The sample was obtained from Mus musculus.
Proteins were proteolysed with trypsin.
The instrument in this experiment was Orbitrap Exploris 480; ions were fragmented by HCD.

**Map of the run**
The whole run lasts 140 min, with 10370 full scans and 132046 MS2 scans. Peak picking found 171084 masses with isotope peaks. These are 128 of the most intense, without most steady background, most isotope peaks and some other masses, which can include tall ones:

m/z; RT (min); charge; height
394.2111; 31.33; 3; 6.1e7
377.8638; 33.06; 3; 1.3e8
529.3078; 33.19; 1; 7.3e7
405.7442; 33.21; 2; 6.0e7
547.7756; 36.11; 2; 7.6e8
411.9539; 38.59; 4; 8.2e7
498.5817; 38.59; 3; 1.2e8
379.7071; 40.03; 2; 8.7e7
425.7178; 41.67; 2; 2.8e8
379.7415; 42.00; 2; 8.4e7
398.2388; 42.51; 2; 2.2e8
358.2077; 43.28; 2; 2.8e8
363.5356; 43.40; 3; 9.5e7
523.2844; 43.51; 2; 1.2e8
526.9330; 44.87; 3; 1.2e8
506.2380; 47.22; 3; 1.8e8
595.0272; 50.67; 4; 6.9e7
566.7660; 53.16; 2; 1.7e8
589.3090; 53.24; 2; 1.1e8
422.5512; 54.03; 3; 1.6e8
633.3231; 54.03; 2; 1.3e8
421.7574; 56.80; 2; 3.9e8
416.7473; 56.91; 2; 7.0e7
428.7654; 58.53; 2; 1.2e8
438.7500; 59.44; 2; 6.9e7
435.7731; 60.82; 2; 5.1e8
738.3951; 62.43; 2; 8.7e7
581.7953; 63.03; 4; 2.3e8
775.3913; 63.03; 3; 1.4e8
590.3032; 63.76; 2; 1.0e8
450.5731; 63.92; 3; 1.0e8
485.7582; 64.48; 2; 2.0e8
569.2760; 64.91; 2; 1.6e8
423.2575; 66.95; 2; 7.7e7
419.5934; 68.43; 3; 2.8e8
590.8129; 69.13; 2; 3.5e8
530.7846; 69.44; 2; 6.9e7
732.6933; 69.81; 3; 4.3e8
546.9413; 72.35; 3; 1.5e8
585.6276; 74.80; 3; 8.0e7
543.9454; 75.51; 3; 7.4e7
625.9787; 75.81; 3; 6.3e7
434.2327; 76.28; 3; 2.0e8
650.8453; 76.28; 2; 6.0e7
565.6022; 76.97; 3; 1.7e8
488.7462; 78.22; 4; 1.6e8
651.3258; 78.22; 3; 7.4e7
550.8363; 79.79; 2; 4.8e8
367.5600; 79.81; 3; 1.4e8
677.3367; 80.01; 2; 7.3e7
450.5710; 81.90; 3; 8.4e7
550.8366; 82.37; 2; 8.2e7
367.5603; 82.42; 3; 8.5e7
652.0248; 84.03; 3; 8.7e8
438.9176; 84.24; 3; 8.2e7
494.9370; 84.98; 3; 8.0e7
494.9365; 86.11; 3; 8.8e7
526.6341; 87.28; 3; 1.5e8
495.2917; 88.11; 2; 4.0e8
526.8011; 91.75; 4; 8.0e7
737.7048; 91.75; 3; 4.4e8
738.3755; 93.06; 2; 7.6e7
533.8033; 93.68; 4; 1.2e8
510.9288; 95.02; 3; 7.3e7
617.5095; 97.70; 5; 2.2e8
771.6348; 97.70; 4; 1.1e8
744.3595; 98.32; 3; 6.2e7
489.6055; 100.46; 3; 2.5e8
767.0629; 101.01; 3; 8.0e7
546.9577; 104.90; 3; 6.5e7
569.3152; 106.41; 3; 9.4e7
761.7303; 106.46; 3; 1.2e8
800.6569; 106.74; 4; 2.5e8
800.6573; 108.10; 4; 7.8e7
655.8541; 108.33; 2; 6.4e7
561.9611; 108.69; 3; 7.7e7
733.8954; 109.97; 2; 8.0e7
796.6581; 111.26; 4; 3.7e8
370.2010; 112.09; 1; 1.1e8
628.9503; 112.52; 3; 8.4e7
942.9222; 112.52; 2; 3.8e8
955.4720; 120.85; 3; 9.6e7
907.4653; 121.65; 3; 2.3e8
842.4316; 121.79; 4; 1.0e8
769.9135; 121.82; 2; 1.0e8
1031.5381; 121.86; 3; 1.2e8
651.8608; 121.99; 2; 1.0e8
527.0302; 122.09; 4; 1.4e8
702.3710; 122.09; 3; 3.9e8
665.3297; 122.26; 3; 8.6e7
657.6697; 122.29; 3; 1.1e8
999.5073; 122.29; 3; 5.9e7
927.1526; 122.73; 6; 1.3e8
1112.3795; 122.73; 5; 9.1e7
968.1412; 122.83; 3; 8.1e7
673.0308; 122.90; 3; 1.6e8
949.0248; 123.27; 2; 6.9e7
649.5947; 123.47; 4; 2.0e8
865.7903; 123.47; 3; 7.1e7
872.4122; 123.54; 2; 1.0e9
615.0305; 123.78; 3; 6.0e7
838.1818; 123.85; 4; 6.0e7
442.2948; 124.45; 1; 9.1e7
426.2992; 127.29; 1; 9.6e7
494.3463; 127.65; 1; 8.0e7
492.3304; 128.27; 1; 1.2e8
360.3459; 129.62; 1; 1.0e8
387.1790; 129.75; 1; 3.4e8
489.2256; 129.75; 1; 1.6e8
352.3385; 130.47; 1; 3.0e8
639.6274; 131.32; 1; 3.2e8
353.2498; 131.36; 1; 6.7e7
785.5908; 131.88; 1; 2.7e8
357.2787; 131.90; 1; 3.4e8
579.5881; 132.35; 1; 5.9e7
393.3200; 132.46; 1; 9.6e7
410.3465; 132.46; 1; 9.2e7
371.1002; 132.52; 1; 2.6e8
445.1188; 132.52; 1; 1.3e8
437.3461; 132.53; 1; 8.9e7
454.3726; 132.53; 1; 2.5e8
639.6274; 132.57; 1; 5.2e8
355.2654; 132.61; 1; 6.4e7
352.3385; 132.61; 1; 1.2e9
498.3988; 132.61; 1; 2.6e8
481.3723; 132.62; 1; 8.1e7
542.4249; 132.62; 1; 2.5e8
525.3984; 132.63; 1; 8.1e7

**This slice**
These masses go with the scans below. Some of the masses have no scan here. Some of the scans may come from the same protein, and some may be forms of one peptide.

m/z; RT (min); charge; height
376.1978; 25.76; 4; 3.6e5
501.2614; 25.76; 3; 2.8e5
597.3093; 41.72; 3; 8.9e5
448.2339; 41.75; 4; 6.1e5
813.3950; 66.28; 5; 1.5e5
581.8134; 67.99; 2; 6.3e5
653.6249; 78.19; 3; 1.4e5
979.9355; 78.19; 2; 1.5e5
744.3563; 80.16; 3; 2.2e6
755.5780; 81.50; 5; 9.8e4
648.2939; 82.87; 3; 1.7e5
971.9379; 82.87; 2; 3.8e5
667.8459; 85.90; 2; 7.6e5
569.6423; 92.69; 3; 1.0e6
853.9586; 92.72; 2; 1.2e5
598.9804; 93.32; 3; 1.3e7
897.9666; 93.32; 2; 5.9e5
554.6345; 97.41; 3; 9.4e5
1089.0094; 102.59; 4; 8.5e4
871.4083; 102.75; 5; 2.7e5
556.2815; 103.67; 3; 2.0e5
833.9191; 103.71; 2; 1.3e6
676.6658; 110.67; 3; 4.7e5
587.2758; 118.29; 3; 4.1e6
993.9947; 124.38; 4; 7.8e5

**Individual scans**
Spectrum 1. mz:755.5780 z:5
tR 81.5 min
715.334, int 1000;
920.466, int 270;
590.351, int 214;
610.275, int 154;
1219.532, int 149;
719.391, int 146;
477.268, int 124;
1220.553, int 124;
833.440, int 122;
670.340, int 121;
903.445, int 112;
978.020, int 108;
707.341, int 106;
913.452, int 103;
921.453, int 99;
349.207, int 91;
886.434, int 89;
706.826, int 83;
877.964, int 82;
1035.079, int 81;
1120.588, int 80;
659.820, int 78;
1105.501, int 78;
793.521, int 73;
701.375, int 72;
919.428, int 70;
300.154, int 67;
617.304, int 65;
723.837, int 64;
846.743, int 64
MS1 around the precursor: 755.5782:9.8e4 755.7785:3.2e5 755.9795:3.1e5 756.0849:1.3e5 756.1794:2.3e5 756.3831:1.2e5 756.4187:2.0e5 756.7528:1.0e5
ID: IQVHYYEDGNVQLVSHKDVQDSVTVSNEIQTTK (prob. 0.90)
From: a variant or close relative of F-actin-capping protein subunit alpha-1 (Capza1, P47753)
Peak labels: 349.207: y3, 477.268: y4, 590.351: y5, 610.275: b10^2, 701.375: y6-H2O, 715.334: b12-NH3^2, 719.391: y6, 723.837: b12^2, 833.440: y7, 903.445: y8-NH3, 920.466: y8, 1105.501: b9, 1120.588: y10, 1219.532: b10

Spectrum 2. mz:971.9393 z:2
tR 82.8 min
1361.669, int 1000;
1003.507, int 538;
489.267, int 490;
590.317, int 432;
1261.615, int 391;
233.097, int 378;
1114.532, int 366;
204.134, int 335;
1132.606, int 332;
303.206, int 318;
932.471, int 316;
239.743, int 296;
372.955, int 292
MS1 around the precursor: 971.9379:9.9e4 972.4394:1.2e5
ID: MTDSFTEQADQVTADVGK (prob. 0.90)
From: Dihydropteridine reductase (Qdpr, Q8BVI4)
Peak labels: 204.134: y2, 233.097: b2, 303.206: y3, 489.267: y5, 590.317: y6, 932.471: y9, 1003.507: y10, 1114.532: y11-NH3, 1361.669: y13

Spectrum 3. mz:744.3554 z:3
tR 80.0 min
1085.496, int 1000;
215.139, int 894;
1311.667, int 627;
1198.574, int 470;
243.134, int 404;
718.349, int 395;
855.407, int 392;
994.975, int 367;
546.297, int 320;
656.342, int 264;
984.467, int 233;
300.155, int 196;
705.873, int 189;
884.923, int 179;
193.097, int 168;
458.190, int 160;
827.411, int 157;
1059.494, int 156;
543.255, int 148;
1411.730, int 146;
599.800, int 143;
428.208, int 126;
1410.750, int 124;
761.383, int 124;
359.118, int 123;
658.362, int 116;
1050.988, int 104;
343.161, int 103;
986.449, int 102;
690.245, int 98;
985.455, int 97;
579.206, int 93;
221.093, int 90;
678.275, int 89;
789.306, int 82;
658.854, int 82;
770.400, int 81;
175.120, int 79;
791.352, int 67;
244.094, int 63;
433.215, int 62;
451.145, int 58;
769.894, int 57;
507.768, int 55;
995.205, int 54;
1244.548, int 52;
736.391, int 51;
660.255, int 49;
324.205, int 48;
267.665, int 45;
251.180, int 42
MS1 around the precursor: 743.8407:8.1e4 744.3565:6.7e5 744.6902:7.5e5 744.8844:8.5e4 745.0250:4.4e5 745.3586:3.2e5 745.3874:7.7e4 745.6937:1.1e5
ID: IEGYDDQVLITEHGDLGNSR (prob. 0.99)
From: F-actin-capping protein subunit alpha-1 (Capza1, P47753)
Peak labels: 175.120: y1, 193.097: int. GY-CO, 215.139: a2, 221.093: int. GY, 243.134: b2, 244.094: int. DQ, 300.155: b3, 343.161: int. DQV, 359.118: int. DDQ, 428.208: y8^2, 433.215: y4, 451.145: int. GYDD, 458.190: int. DDQV, 543.255: y10^2, 546.297: y5, 599.800: y11^2, 656.342: y12^2, 705.873: y13^2, 718.349: y7, 761.383: y14-NH3^2, 769.894: y14^2, 770.400: y14^2 M+1, 827.411: y15^2, 855.407: y8, 884.923: y16^2, 984.467: y9, 985.455: b18^2, 986.449: y18-NH3^2, 994.975: y18^2, 1050.988: y19-NH3^2, 1059.494: y19^2, 1085.496: y10, 1198.574: y11, 1311.667: y12, 1410.750: y13

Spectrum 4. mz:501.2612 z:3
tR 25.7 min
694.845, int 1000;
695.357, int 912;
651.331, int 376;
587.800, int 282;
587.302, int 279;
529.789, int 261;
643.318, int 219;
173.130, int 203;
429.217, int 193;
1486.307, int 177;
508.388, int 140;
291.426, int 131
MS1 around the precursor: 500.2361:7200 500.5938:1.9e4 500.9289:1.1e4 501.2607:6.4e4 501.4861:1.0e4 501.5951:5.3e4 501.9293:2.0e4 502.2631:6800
ID: LSQDINKNEERR (prob. 0.90)
From: Lymphocyte cytosolic protein 2 (Lcp2, Q60787)
Peak labels: 173.130: a2, 529.789: y8^2, 587.302: y9^2, 587.800: y9^2 M+1, 651.331: y10^2, 694.845: y11^2

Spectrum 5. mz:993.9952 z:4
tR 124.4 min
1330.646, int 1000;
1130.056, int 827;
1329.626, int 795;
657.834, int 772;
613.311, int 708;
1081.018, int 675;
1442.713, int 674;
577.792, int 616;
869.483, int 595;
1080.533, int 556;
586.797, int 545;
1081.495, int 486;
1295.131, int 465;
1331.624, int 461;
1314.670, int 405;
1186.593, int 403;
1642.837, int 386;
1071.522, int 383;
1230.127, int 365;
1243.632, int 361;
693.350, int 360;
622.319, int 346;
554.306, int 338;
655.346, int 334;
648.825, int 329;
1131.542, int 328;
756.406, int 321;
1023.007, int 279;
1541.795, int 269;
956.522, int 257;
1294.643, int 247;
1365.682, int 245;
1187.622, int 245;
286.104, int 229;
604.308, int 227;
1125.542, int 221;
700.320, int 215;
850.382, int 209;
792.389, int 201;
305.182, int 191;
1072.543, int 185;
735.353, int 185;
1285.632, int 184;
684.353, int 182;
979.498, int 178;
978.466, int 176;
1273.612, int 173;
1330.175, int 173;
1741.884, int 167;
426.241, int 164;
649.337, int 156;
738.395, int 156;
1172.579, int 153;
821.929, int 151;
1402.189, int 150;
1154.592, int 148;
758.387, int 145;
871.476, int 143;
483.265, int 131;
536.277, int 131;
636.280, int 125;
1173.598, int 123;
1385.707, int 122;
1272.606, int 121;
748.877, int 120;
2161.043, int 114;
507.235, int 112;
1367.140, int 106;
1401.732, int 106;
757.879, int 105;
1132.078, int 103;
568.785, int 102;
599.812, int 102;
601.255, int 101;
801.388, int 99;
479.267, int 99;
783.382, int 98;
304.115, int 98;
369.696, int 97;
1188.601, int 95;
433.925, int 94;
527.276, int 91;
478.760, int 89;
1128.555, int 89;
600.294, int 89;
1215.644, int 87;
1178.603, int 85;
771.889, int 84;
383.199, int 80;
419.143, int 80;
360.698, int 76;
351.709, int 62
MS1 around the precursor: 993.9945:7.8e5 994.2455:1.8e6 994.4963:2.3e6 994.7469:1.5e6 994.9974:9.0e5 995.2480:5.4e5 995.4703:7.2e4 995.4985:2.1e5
ID: RTGPAATTLSDTAAAESLVDSSEVTVIGFFKDVESDSAK (prob. 0.99)
From: Protein disulfide-isomerase (P4hb, P09103)
Peak labels: 286.104: int. SDT-H2O, 304.115: int. SDT, 305.182: y3, 369.696: b8-H2O^2, 419.143: int. DSSE, 426.241: b9-H2O^2, 478.760: b10^2, 483.265: b5, 507.235: y5, 527.276: b11-H2O^2, 536.277: b11^2, 554.306: b6, 577.792: b12-H2O^2, 586.797: b12^2, 613.311: b13-H2O^2, 622.319: b13^2, 636.280: y6, 648.825: b14-H2O^2, 655.346: b7, 657.834: b14^2, 684.353: b15-H2O^2, 693.350: b15^2, 735.353: y7, 738.395: b8-H2O, 748.877: b16-H2O^2, 756.406: b8, 757.879: b16^2, 758.387: b16^2 M+1, 792.389: b17-H2O^2, 801.388: b17^2, 821.929: y15^2, 850.382: y8, 869.483: b9, 956.522: b10, 978.466: y9, 979.498: y18^2, 1023.007: y19^2, 1071.522: b11, 1080.533: y20^2, 1125.542: y10, 1130.056: y21^2, 1154.592: b12-H2O, 1172.579: b12, 1186.593: y22^2, 1230.127: y23^2, 1243.632: b13, 1272.606: y11, 1273.612: y11 M+1, 1285.632: y24-H2O^2, 1294.643: y24^2, 1314.670: b14, 1329.626: y12, 1330.175: y25^2, 1365.682: y26^2, 1385.707: b15, 1442.713: y13, 1541.795: y14, 1642.837: y15, 1741.884: y16

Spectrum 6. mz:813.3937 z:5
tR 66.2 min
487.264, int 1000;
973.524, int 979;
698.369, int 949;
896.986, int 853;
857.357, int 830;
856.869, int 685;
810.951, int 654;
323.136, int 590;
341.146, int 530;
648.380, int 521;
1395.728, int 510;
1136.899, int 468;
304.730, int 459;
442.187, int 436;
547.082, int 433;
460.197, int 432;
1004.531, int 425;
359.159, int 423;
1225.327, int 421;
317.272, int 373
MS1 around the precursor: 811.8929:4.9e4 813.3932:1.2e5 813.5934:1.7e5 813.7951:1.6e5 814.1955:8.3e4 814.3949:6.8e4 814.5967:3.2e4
ID: ETQTPVTAQPKEDEEEEDDVATPKPPVEPEEEKTLK (prob. 0.60)
From: Cytoplasmic dynein 1 intermediate chain 2 (Dync1i2, O88487), if the peptide is right
Peak labels: 341.146: b3-H2O, 359.159: b3, 442.187: b4-H2O, 460.197: b4, 487.264: y8^2, 698.369: y12^2, 810.951: y14^2, 896.986: y16^2, 973.524: y8, 1395.728: y12

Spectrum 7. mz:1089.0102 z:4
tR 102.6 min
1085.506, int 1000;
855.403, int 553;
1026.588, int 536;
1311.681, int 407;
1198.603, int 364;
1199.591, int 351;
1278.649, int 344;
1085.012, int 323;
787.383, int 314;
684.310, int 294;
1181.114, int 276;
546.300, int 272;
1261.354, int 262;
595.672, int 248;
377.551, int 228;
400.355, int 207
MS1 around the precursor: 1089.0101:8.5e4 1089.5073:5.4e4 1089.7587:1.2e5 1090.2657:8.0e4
Compared with scan 3, this peptide measures about 2121.97 Da heavier. Recurring here: that scan's y5, y8, y10 and y12.
ID: EGAAHAFAQYNM(+15.99)DQFTPVKIEGYDDQVLITEHGDLGNSR (prob. 0.60)
From: F-actin-capping protein subunit alpha-1 (Capza1, P47753), if the peptide is right
Peak labels: 546.300: y5, 684.310: b7, 855.403: y8, 1085.506: y10, 1198.603: y11, 1311.681: y12

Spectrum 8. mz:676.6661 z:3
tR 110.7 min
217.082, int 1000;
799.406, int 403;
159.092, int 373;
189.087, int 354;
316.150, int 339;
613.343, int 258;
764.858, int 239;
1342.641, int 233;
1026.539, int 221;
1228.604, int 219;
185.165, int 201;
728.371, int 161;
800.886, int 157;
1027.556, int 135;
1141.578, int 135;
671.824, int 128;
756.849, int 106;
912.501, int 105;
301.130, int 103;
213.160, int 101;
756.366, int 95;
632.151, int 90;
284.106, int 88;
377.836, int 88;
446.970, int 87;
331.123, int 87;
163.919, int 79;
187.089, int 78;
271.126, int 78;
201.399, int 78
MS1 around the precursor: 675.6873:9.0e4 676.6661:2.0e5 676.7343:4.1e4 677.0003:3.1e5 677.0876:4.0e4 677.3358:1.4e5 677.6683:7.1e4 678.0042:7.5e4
ID: SEVLAWNSDNLADYFRK (prob. 0.99)
From: Lymphocyte cytosolic protein 2 (Lcp2, Q60787)
Peak labels: 159.092: imm W, 185.165: int. VL-CO, 189.087: a2, 213.160: int. VL, 217.082: b2, 301.130: int. WN, 316.150: b3, 613.343: y4, 671.824: y11^2, 728.371: y5, 764.858: y12^2, 799.406: y6, 912.501: y7, 1026.539: y8, 1141.578: y9, 1228.604: y10, 1342.641: y11

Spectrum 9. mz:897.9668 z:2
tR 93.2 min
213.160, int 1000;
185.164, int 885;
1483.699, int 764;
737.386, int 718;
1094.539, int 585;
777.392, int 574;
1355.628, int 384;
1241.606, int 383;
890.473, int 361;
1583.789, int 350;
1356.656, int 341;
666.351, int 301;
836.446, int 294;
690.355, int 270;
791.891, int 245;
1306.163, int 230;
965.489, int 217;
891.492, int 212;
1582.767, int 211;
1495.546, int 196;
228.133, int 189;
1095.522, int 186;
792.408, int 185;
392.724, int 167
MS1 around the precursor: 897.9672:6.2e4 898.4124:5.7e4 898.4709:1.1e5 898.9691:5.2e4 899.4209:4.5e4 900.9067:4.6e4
ID: VLVGANFEEVAFDEKK (prob. 0.99)
From: Protein disulfide-isomerase (P4hb, P09103)
Peak labels: 185.164: a2, 213.160: b2, 228.133: int. VGA, 666.351: y5, 737.386: y6, 791.891: y14^2, 836.446: y7, 965.489: y8, 1094.539: y9, 1241.606: y10, 1355.628: y11, 1483.699: y13, 1582.767: y14

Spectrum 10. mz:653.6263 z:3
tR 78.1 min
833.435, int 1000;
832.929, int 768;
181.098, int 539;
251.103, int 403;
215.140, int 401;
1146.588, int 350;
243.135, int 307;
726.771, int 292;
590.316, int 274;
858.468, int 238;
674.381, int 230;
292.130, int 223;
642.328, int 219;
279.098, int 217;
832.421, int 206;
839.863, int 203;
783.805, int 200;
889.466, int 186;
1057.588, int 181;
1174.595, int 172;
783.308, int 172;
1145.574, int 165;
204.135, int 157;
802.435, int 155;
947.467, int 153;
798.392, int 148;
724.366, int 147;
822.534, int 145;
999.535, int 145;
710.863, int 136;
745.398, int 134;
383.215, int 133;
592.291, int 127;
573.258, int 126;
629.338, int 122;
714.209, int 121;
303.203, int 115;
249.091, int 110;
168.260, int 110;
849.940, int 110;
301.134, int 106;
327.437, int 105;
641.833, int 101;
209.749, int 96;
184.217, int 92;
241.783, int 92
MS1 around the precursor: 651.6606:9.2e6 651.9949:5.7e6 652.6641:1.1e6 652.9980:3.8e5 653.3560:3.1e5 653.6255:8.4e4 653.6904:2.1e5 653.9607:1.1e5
Relative to scan 2, the neutral mass is about 15.99 Da heavier. The peaks in common include scan 2's y2, y3 and y6. Moved by the same mass: that scan's b2 to 249.091.
ID: M(+15.99)TDSFTEQADQVTADVGK (prob. 0.90)
From: Dihydropteridine reductase (Qdpr, Q8BVI4)
Peak labels: 204.135: y2, 249.091: b2, 303.203: y3, 590.316: y6

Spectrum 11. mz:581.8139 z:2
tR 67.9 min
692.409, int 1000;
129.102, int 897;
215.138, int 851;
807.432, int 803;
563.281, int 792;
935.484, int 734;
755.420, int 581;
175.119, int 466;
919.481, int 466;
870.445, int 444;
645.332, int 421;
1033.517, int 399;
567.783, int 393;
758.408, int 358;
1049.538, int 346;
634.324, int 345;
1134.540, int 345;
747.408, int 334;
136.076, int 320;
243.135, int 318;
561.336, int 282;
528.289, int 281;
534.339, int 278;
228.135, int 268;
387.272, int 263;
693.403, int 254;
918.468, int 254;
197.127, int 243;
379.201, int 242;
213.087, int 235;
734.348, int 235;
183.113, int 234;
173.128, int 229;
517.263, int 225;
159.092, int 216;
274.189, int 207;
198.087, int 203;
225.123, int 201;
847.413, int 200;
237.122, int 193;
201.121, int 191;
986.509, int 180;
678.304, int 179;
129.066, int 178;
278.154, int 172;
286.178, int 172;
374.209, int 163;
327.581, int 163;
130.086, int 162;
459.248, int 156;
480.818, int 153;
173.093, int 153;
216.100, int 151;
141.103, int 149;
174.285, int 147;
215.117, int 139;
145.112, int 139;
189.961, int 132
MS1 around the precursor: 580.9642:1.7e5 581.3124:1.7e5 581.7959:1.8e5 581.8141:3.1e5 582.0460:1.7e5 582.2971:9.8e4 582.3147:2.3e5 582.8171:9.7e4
ID: INQDGTFLVR (prob. 0.99)
From: Lymphocyte cytosolic protein 2 (Lcp2, Q60787)
Peak labels: 175.119: y1, 228.135: b2, 274.189: y2, 387.272: y3, 459.248: y8-H2O^2, 534.339: y4, 692.409: y6, 807.432: y7, 918.468: y8-NH3, 1049.538: y9

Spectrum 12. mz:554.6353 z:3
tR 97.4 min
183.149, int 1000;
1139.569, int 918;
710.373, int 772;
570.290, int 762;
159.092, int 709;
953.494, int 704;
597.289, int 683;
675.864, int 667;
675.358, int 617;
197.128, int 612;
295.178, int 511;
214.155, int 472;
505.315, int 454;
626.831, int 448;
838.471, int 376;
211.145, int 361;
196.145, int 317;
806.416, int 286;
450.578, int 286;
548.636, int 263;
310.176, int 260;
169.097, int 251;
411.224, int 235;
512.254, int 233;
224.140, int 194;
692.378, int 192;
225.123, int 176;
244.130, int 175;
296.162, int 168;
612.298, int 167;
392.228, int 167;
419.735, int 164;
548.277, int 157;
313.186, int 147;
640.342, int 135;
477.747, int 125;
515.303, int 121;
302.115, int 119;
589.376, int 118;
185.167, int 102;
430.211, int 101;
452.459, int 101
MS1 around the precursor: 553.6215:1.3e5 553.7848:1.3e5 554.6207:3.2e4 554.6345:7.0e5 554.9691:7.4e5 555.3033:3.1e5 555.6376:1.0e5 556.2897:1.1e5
ID: QLAPIWDKLGETYK (prob. 0.99)
From: Protein disulfide-isomerase (P4hb, P09103)
Peak labels: 159.092: imm W, 169.097: int. AP, 183.149: int. PI-CO, 211.145: int. PI, 214.155: a2, 224.140: b2-H2O, 225.123: b2-NH3, 244.130: int. DK, 295.178: b3-H2O, 296.162: b3-NH3, 302.115: int. WD, 310.176: y2, 313.186: b3, 392.228: b4-H2O, 411.224: y3, 419.735: y7^2, 430.211: int. WDK, 450.578: y11^3, 505.315: b5-H2O, 548.636: precursor-H2O^3, 570.290: y9^2, 597.289: y5, 626.831: y10^2, 640.342: int. PIWDK, 675.358: y11^2, 675.864: y11^2 M+1, 692.378: b6-NH3, 710.373: y6, 806.416: b7-H2O, 838.471: y7, 953.494: y8, 1139.569: y9

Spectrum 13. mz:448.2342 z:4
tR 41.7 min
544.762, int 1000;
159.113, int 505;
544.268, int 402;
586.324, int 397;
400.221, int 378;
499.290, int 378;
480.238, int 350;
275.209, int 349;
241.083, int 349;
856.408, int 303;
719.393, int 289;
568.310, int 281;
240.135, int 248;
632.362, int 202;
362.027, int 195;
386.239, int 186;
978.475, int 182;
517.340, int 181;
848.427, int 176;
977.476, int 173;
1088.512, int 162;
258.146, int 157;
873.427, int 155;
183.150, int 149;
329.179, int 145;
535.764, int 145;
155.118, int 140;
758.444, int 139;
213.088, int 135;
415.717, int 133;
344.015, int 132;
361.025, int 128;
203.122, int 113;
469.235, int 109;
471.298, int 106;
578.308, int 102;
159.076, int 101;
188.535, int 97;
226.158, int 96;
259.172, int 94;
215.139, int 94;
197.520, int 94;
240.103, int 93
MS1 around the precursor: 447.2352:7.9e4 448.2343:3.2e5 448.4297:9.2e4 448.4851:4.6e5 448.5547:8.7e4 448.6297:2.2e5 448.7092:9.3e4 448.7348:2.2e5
ID: KEAAVSVQEESDLEKK (prob. 0.99)
From: Cytoplasmic dynein 1 intermediate chain 2 (Dync1i2, O88487)
Peak labels: 240.135: b2-H2O, 258.146: b2, 259.172: y4^2, 275.209: y2, 329.179: b3, 386.239: y3-H2O, 400.221: b4, 415.717: y7-H2O^2, 471.298: a5, 480.238: y8-H2O^2, 499.290: b5, 517.340: y4, 544.268: y9-H2O^2, 544.762: y9-NH3^2, 568.310: b6-H2O, 586.324: b6, 632.362: y5, 719.393: y6, 848.427: y7, 977.476: y8, 978.475: y8 M+1, 1088.512: y9-NH3

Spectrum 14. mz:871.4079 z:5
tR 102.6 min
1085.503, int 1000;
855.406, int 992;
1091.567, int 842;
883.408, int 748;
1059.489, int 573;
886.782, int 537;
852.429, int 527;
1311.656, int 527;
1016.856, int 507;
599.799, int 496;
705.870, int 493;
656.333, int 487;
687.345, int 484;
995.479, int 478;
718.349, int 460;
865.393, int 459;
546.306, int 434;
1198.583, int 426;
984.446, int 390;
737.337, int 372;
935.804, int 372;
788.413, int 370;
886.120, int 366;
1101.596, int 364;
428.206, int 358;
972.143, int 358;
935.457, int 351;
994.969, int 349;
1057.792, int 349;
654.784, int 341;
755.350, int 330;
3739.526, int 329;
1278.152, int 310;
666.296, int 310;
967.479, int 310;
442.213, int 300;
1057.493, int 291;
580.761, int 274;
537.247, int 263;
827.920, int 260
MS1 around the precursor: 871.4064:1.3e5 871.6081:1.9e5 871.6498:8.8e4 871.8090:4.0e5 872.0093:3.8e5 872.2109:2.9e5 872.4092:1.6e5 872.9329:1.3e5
Against scan 3, the neutral mass is about 2121.96 Da heavier. The peaks in common include scan 3's y10, y11, y11^2, y12, y12^2, y13^2, y18^2 and y19^2.
ID: EGAAHAFAQYNM(+15.99)DQFTPVKIEGYDDQVLITEHGDLGNSR (prob. 0.90)
From: F-actin-capping protein subunit alpha-1 (Capza1, P47753)
Peak labels: 428.206: y8^2, 442.213: b9^2, 537.247: b6, 546.306: y5, 580.761: b11^2, 599.799: y11^2, 656.333: y12^2, 666.296: b7-H2O, 705.870: y13^2, 718.349: y7, 737.337: b8-H2O, 755.350: b8, 852.429: y23^3, 855.406: y8, 865.393: b9-H2O, 883.408: b9, 886.120: y24^3, 984.446: y9, 994.969: y18^2, 995.479: y18^2 M+1, 1059.489: y19^2, 1085.503: y10, 1198.583: y11, 1278.152: y23^2, 1311.656: y12

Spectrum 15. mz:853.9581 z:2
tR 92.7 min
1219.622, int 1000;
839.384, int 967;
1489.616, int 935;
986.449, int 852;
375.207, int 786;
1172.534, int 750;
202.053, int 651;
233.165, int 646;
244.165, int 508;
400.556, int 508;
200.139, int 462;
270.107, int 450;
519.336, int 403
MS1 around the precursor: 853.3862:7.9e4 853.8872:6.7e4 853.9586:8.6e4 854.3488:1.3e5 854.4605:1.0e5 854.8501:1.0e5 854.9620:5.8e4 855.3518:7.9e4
ID: FLNLTENDIQKFPK (prob. 0.90)
From: Lymphocyte cytosolic protein 2 (Lcp2, Q60787)
Peak labels: 233.165: a2, 244.165: y2, 375.207: b3, 519.336: y4, 1219.622: y10
Another precursor seems to contribute: AM(+15.99)DSDWFAQNYMGR/2 at m/z 854.35, with 839.384: y7, 986.449: y8, 1172.534: y9, 1489.616: y12

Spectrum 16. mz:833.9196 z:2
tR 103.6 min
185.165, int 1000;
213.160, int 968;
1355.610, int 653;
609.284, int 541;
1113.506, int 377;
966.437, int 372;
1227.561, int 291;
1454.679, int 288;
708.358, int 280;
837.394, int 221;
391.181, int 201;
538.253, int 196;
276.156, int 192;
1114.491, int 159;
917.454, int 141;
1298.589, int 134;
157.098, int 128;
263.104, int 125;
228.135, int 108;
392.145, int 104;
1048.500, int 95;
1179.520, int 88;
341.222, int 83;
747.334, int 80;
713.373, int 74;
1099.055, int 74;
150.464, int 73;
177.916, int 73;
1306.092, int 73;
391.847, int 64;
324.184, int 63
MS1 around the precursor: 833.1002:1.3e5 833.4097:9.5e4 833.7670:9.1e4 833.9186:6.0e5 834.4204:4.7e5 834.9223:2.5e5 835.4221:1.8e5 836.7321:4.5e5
Compared with scan 9, the neutral mass is about 128.09 Da lighter. The peaks in common include scan 9's b2. Shifted by that mass: that scan's y5 to 538.253 (y4 here), y6 to 609.284 (y5 here), y7 to 708.358 (y6 here), y8 to 837.394 (y7 here), y9 to 966.437 (y8 here).
ID: VLVGANFEEVAFDEK (prob. 0.99)
From: Protein disulfide-isomerase (P4hb, P09103)
Peak labels: 157.098: int. VG, 185.165: a2, 213.160: b2, 228.135: int. VGA, 263.104: int. FD, 276.156: y2, 391.181: y3, 392.145: int. FDE, 538.253: y4, 609.284: y5, 708.358: y6, 837.394: y7, 966.437: y8, 1113.506: y9, 1227.561: y10, 1298.589: y11, 1355.610: y12, 1454.679: y13

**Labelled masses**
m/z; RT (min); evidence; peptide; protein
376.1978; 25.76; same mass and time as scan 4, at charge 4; LSQDINKNEERR; Lcp2
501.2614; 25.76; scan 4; LSQDINKNEERR; Lcp2
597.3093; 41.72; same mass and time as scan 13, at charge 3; KEAAVSVQEESDLEKK; Dync1i2
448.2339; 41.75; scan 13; KEAAVSVQEESDLEKK; Dync1i2
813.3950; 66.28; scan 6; ETQTPVTAQPKEDEEEEDDVATPKPPVEPEEEKTLK (uncertain); Dync1i2, if the peptide is right
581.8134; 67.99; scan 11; INQDGTFLVR; Lcp2
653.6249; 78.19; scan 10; M(+15.99)TDSFTEQADQVTADVGK; Qdpr
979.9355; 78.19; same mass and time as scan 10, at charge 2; M(+15.99)TDSFTEQADQVTADVGK; Qdpr
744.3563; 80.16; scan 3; IEGYDDQVLITEHGDLGNSR; Capza1
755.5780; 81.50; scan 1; IQVHYYEDGNVQLVSHKDVQDSVTVSNEIQTTK; a variant or close relative of Capza1
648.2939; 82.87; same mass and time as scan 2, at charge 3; MTDSFTEQADQVTADVGK; Qdpr
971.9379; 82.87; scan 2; MTDSFTEQADQVTADVGK; Qdpr
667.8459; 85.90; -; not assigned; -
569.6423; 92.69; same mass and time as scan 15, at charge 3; FLNLTENDIQKFPK; Lcp2
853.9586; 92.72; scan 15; FLNLTENDIQKFPK; Lcp2
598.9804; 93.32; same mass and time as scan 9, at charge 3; VLVGANFEEVAFDEKK; P4hb
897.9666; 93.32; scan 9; VLVGANFEEVAFDEKK; P4hb
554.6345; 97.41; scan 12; QLAPIWDKLGETYK; P4hb
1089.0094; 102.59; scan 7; EGAAHAFAQYNM(+15.99)DQFTPVKIEGYDDQVLITEHGDLGNSR (uncertain); Capza1, if the peptide is right
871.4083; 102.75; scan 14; EGAAHAFAQYNM(+15.99)DQFTPVKIEGYDDQVLITEHGDLGNSR; Capza1
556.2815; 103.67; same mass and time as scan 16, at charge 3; VLVGANFEEVAFDEK; P4hb
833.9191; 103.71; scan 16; VLVGANFEEVAFDEK; P4hb
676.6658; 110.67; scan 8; SEVLAWNSDNLADYFRK; Lcp2
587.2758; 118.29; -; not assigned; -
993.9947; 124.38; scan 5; RTGPAATTLSDTAAAESLVDSSEVTVIGFFKDVESDSAK; P4hb

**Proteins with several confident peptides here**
- Scans 1, 3 and 14: 3 peptides of F-actin-capping protein subunit alpha-1 (Capza1, P47753) or of its close relatives. Scan 7 may belong here too.
- Scans 4, 8, 11 and 15: 4 peptides of Lymphocyte cytosolic protein 2 (Lcp2, Q60787). These scans cover residues 10-26, 46-59, 68-79 and 439-448 of its 533 residues.
- Scans 5, 9, 12 and 16: 4 peptides of Protein disulfide-isomerase (P4hb, P09103). These scans cover residues 134-172, 373-388 and 404-417 of its 509 residues.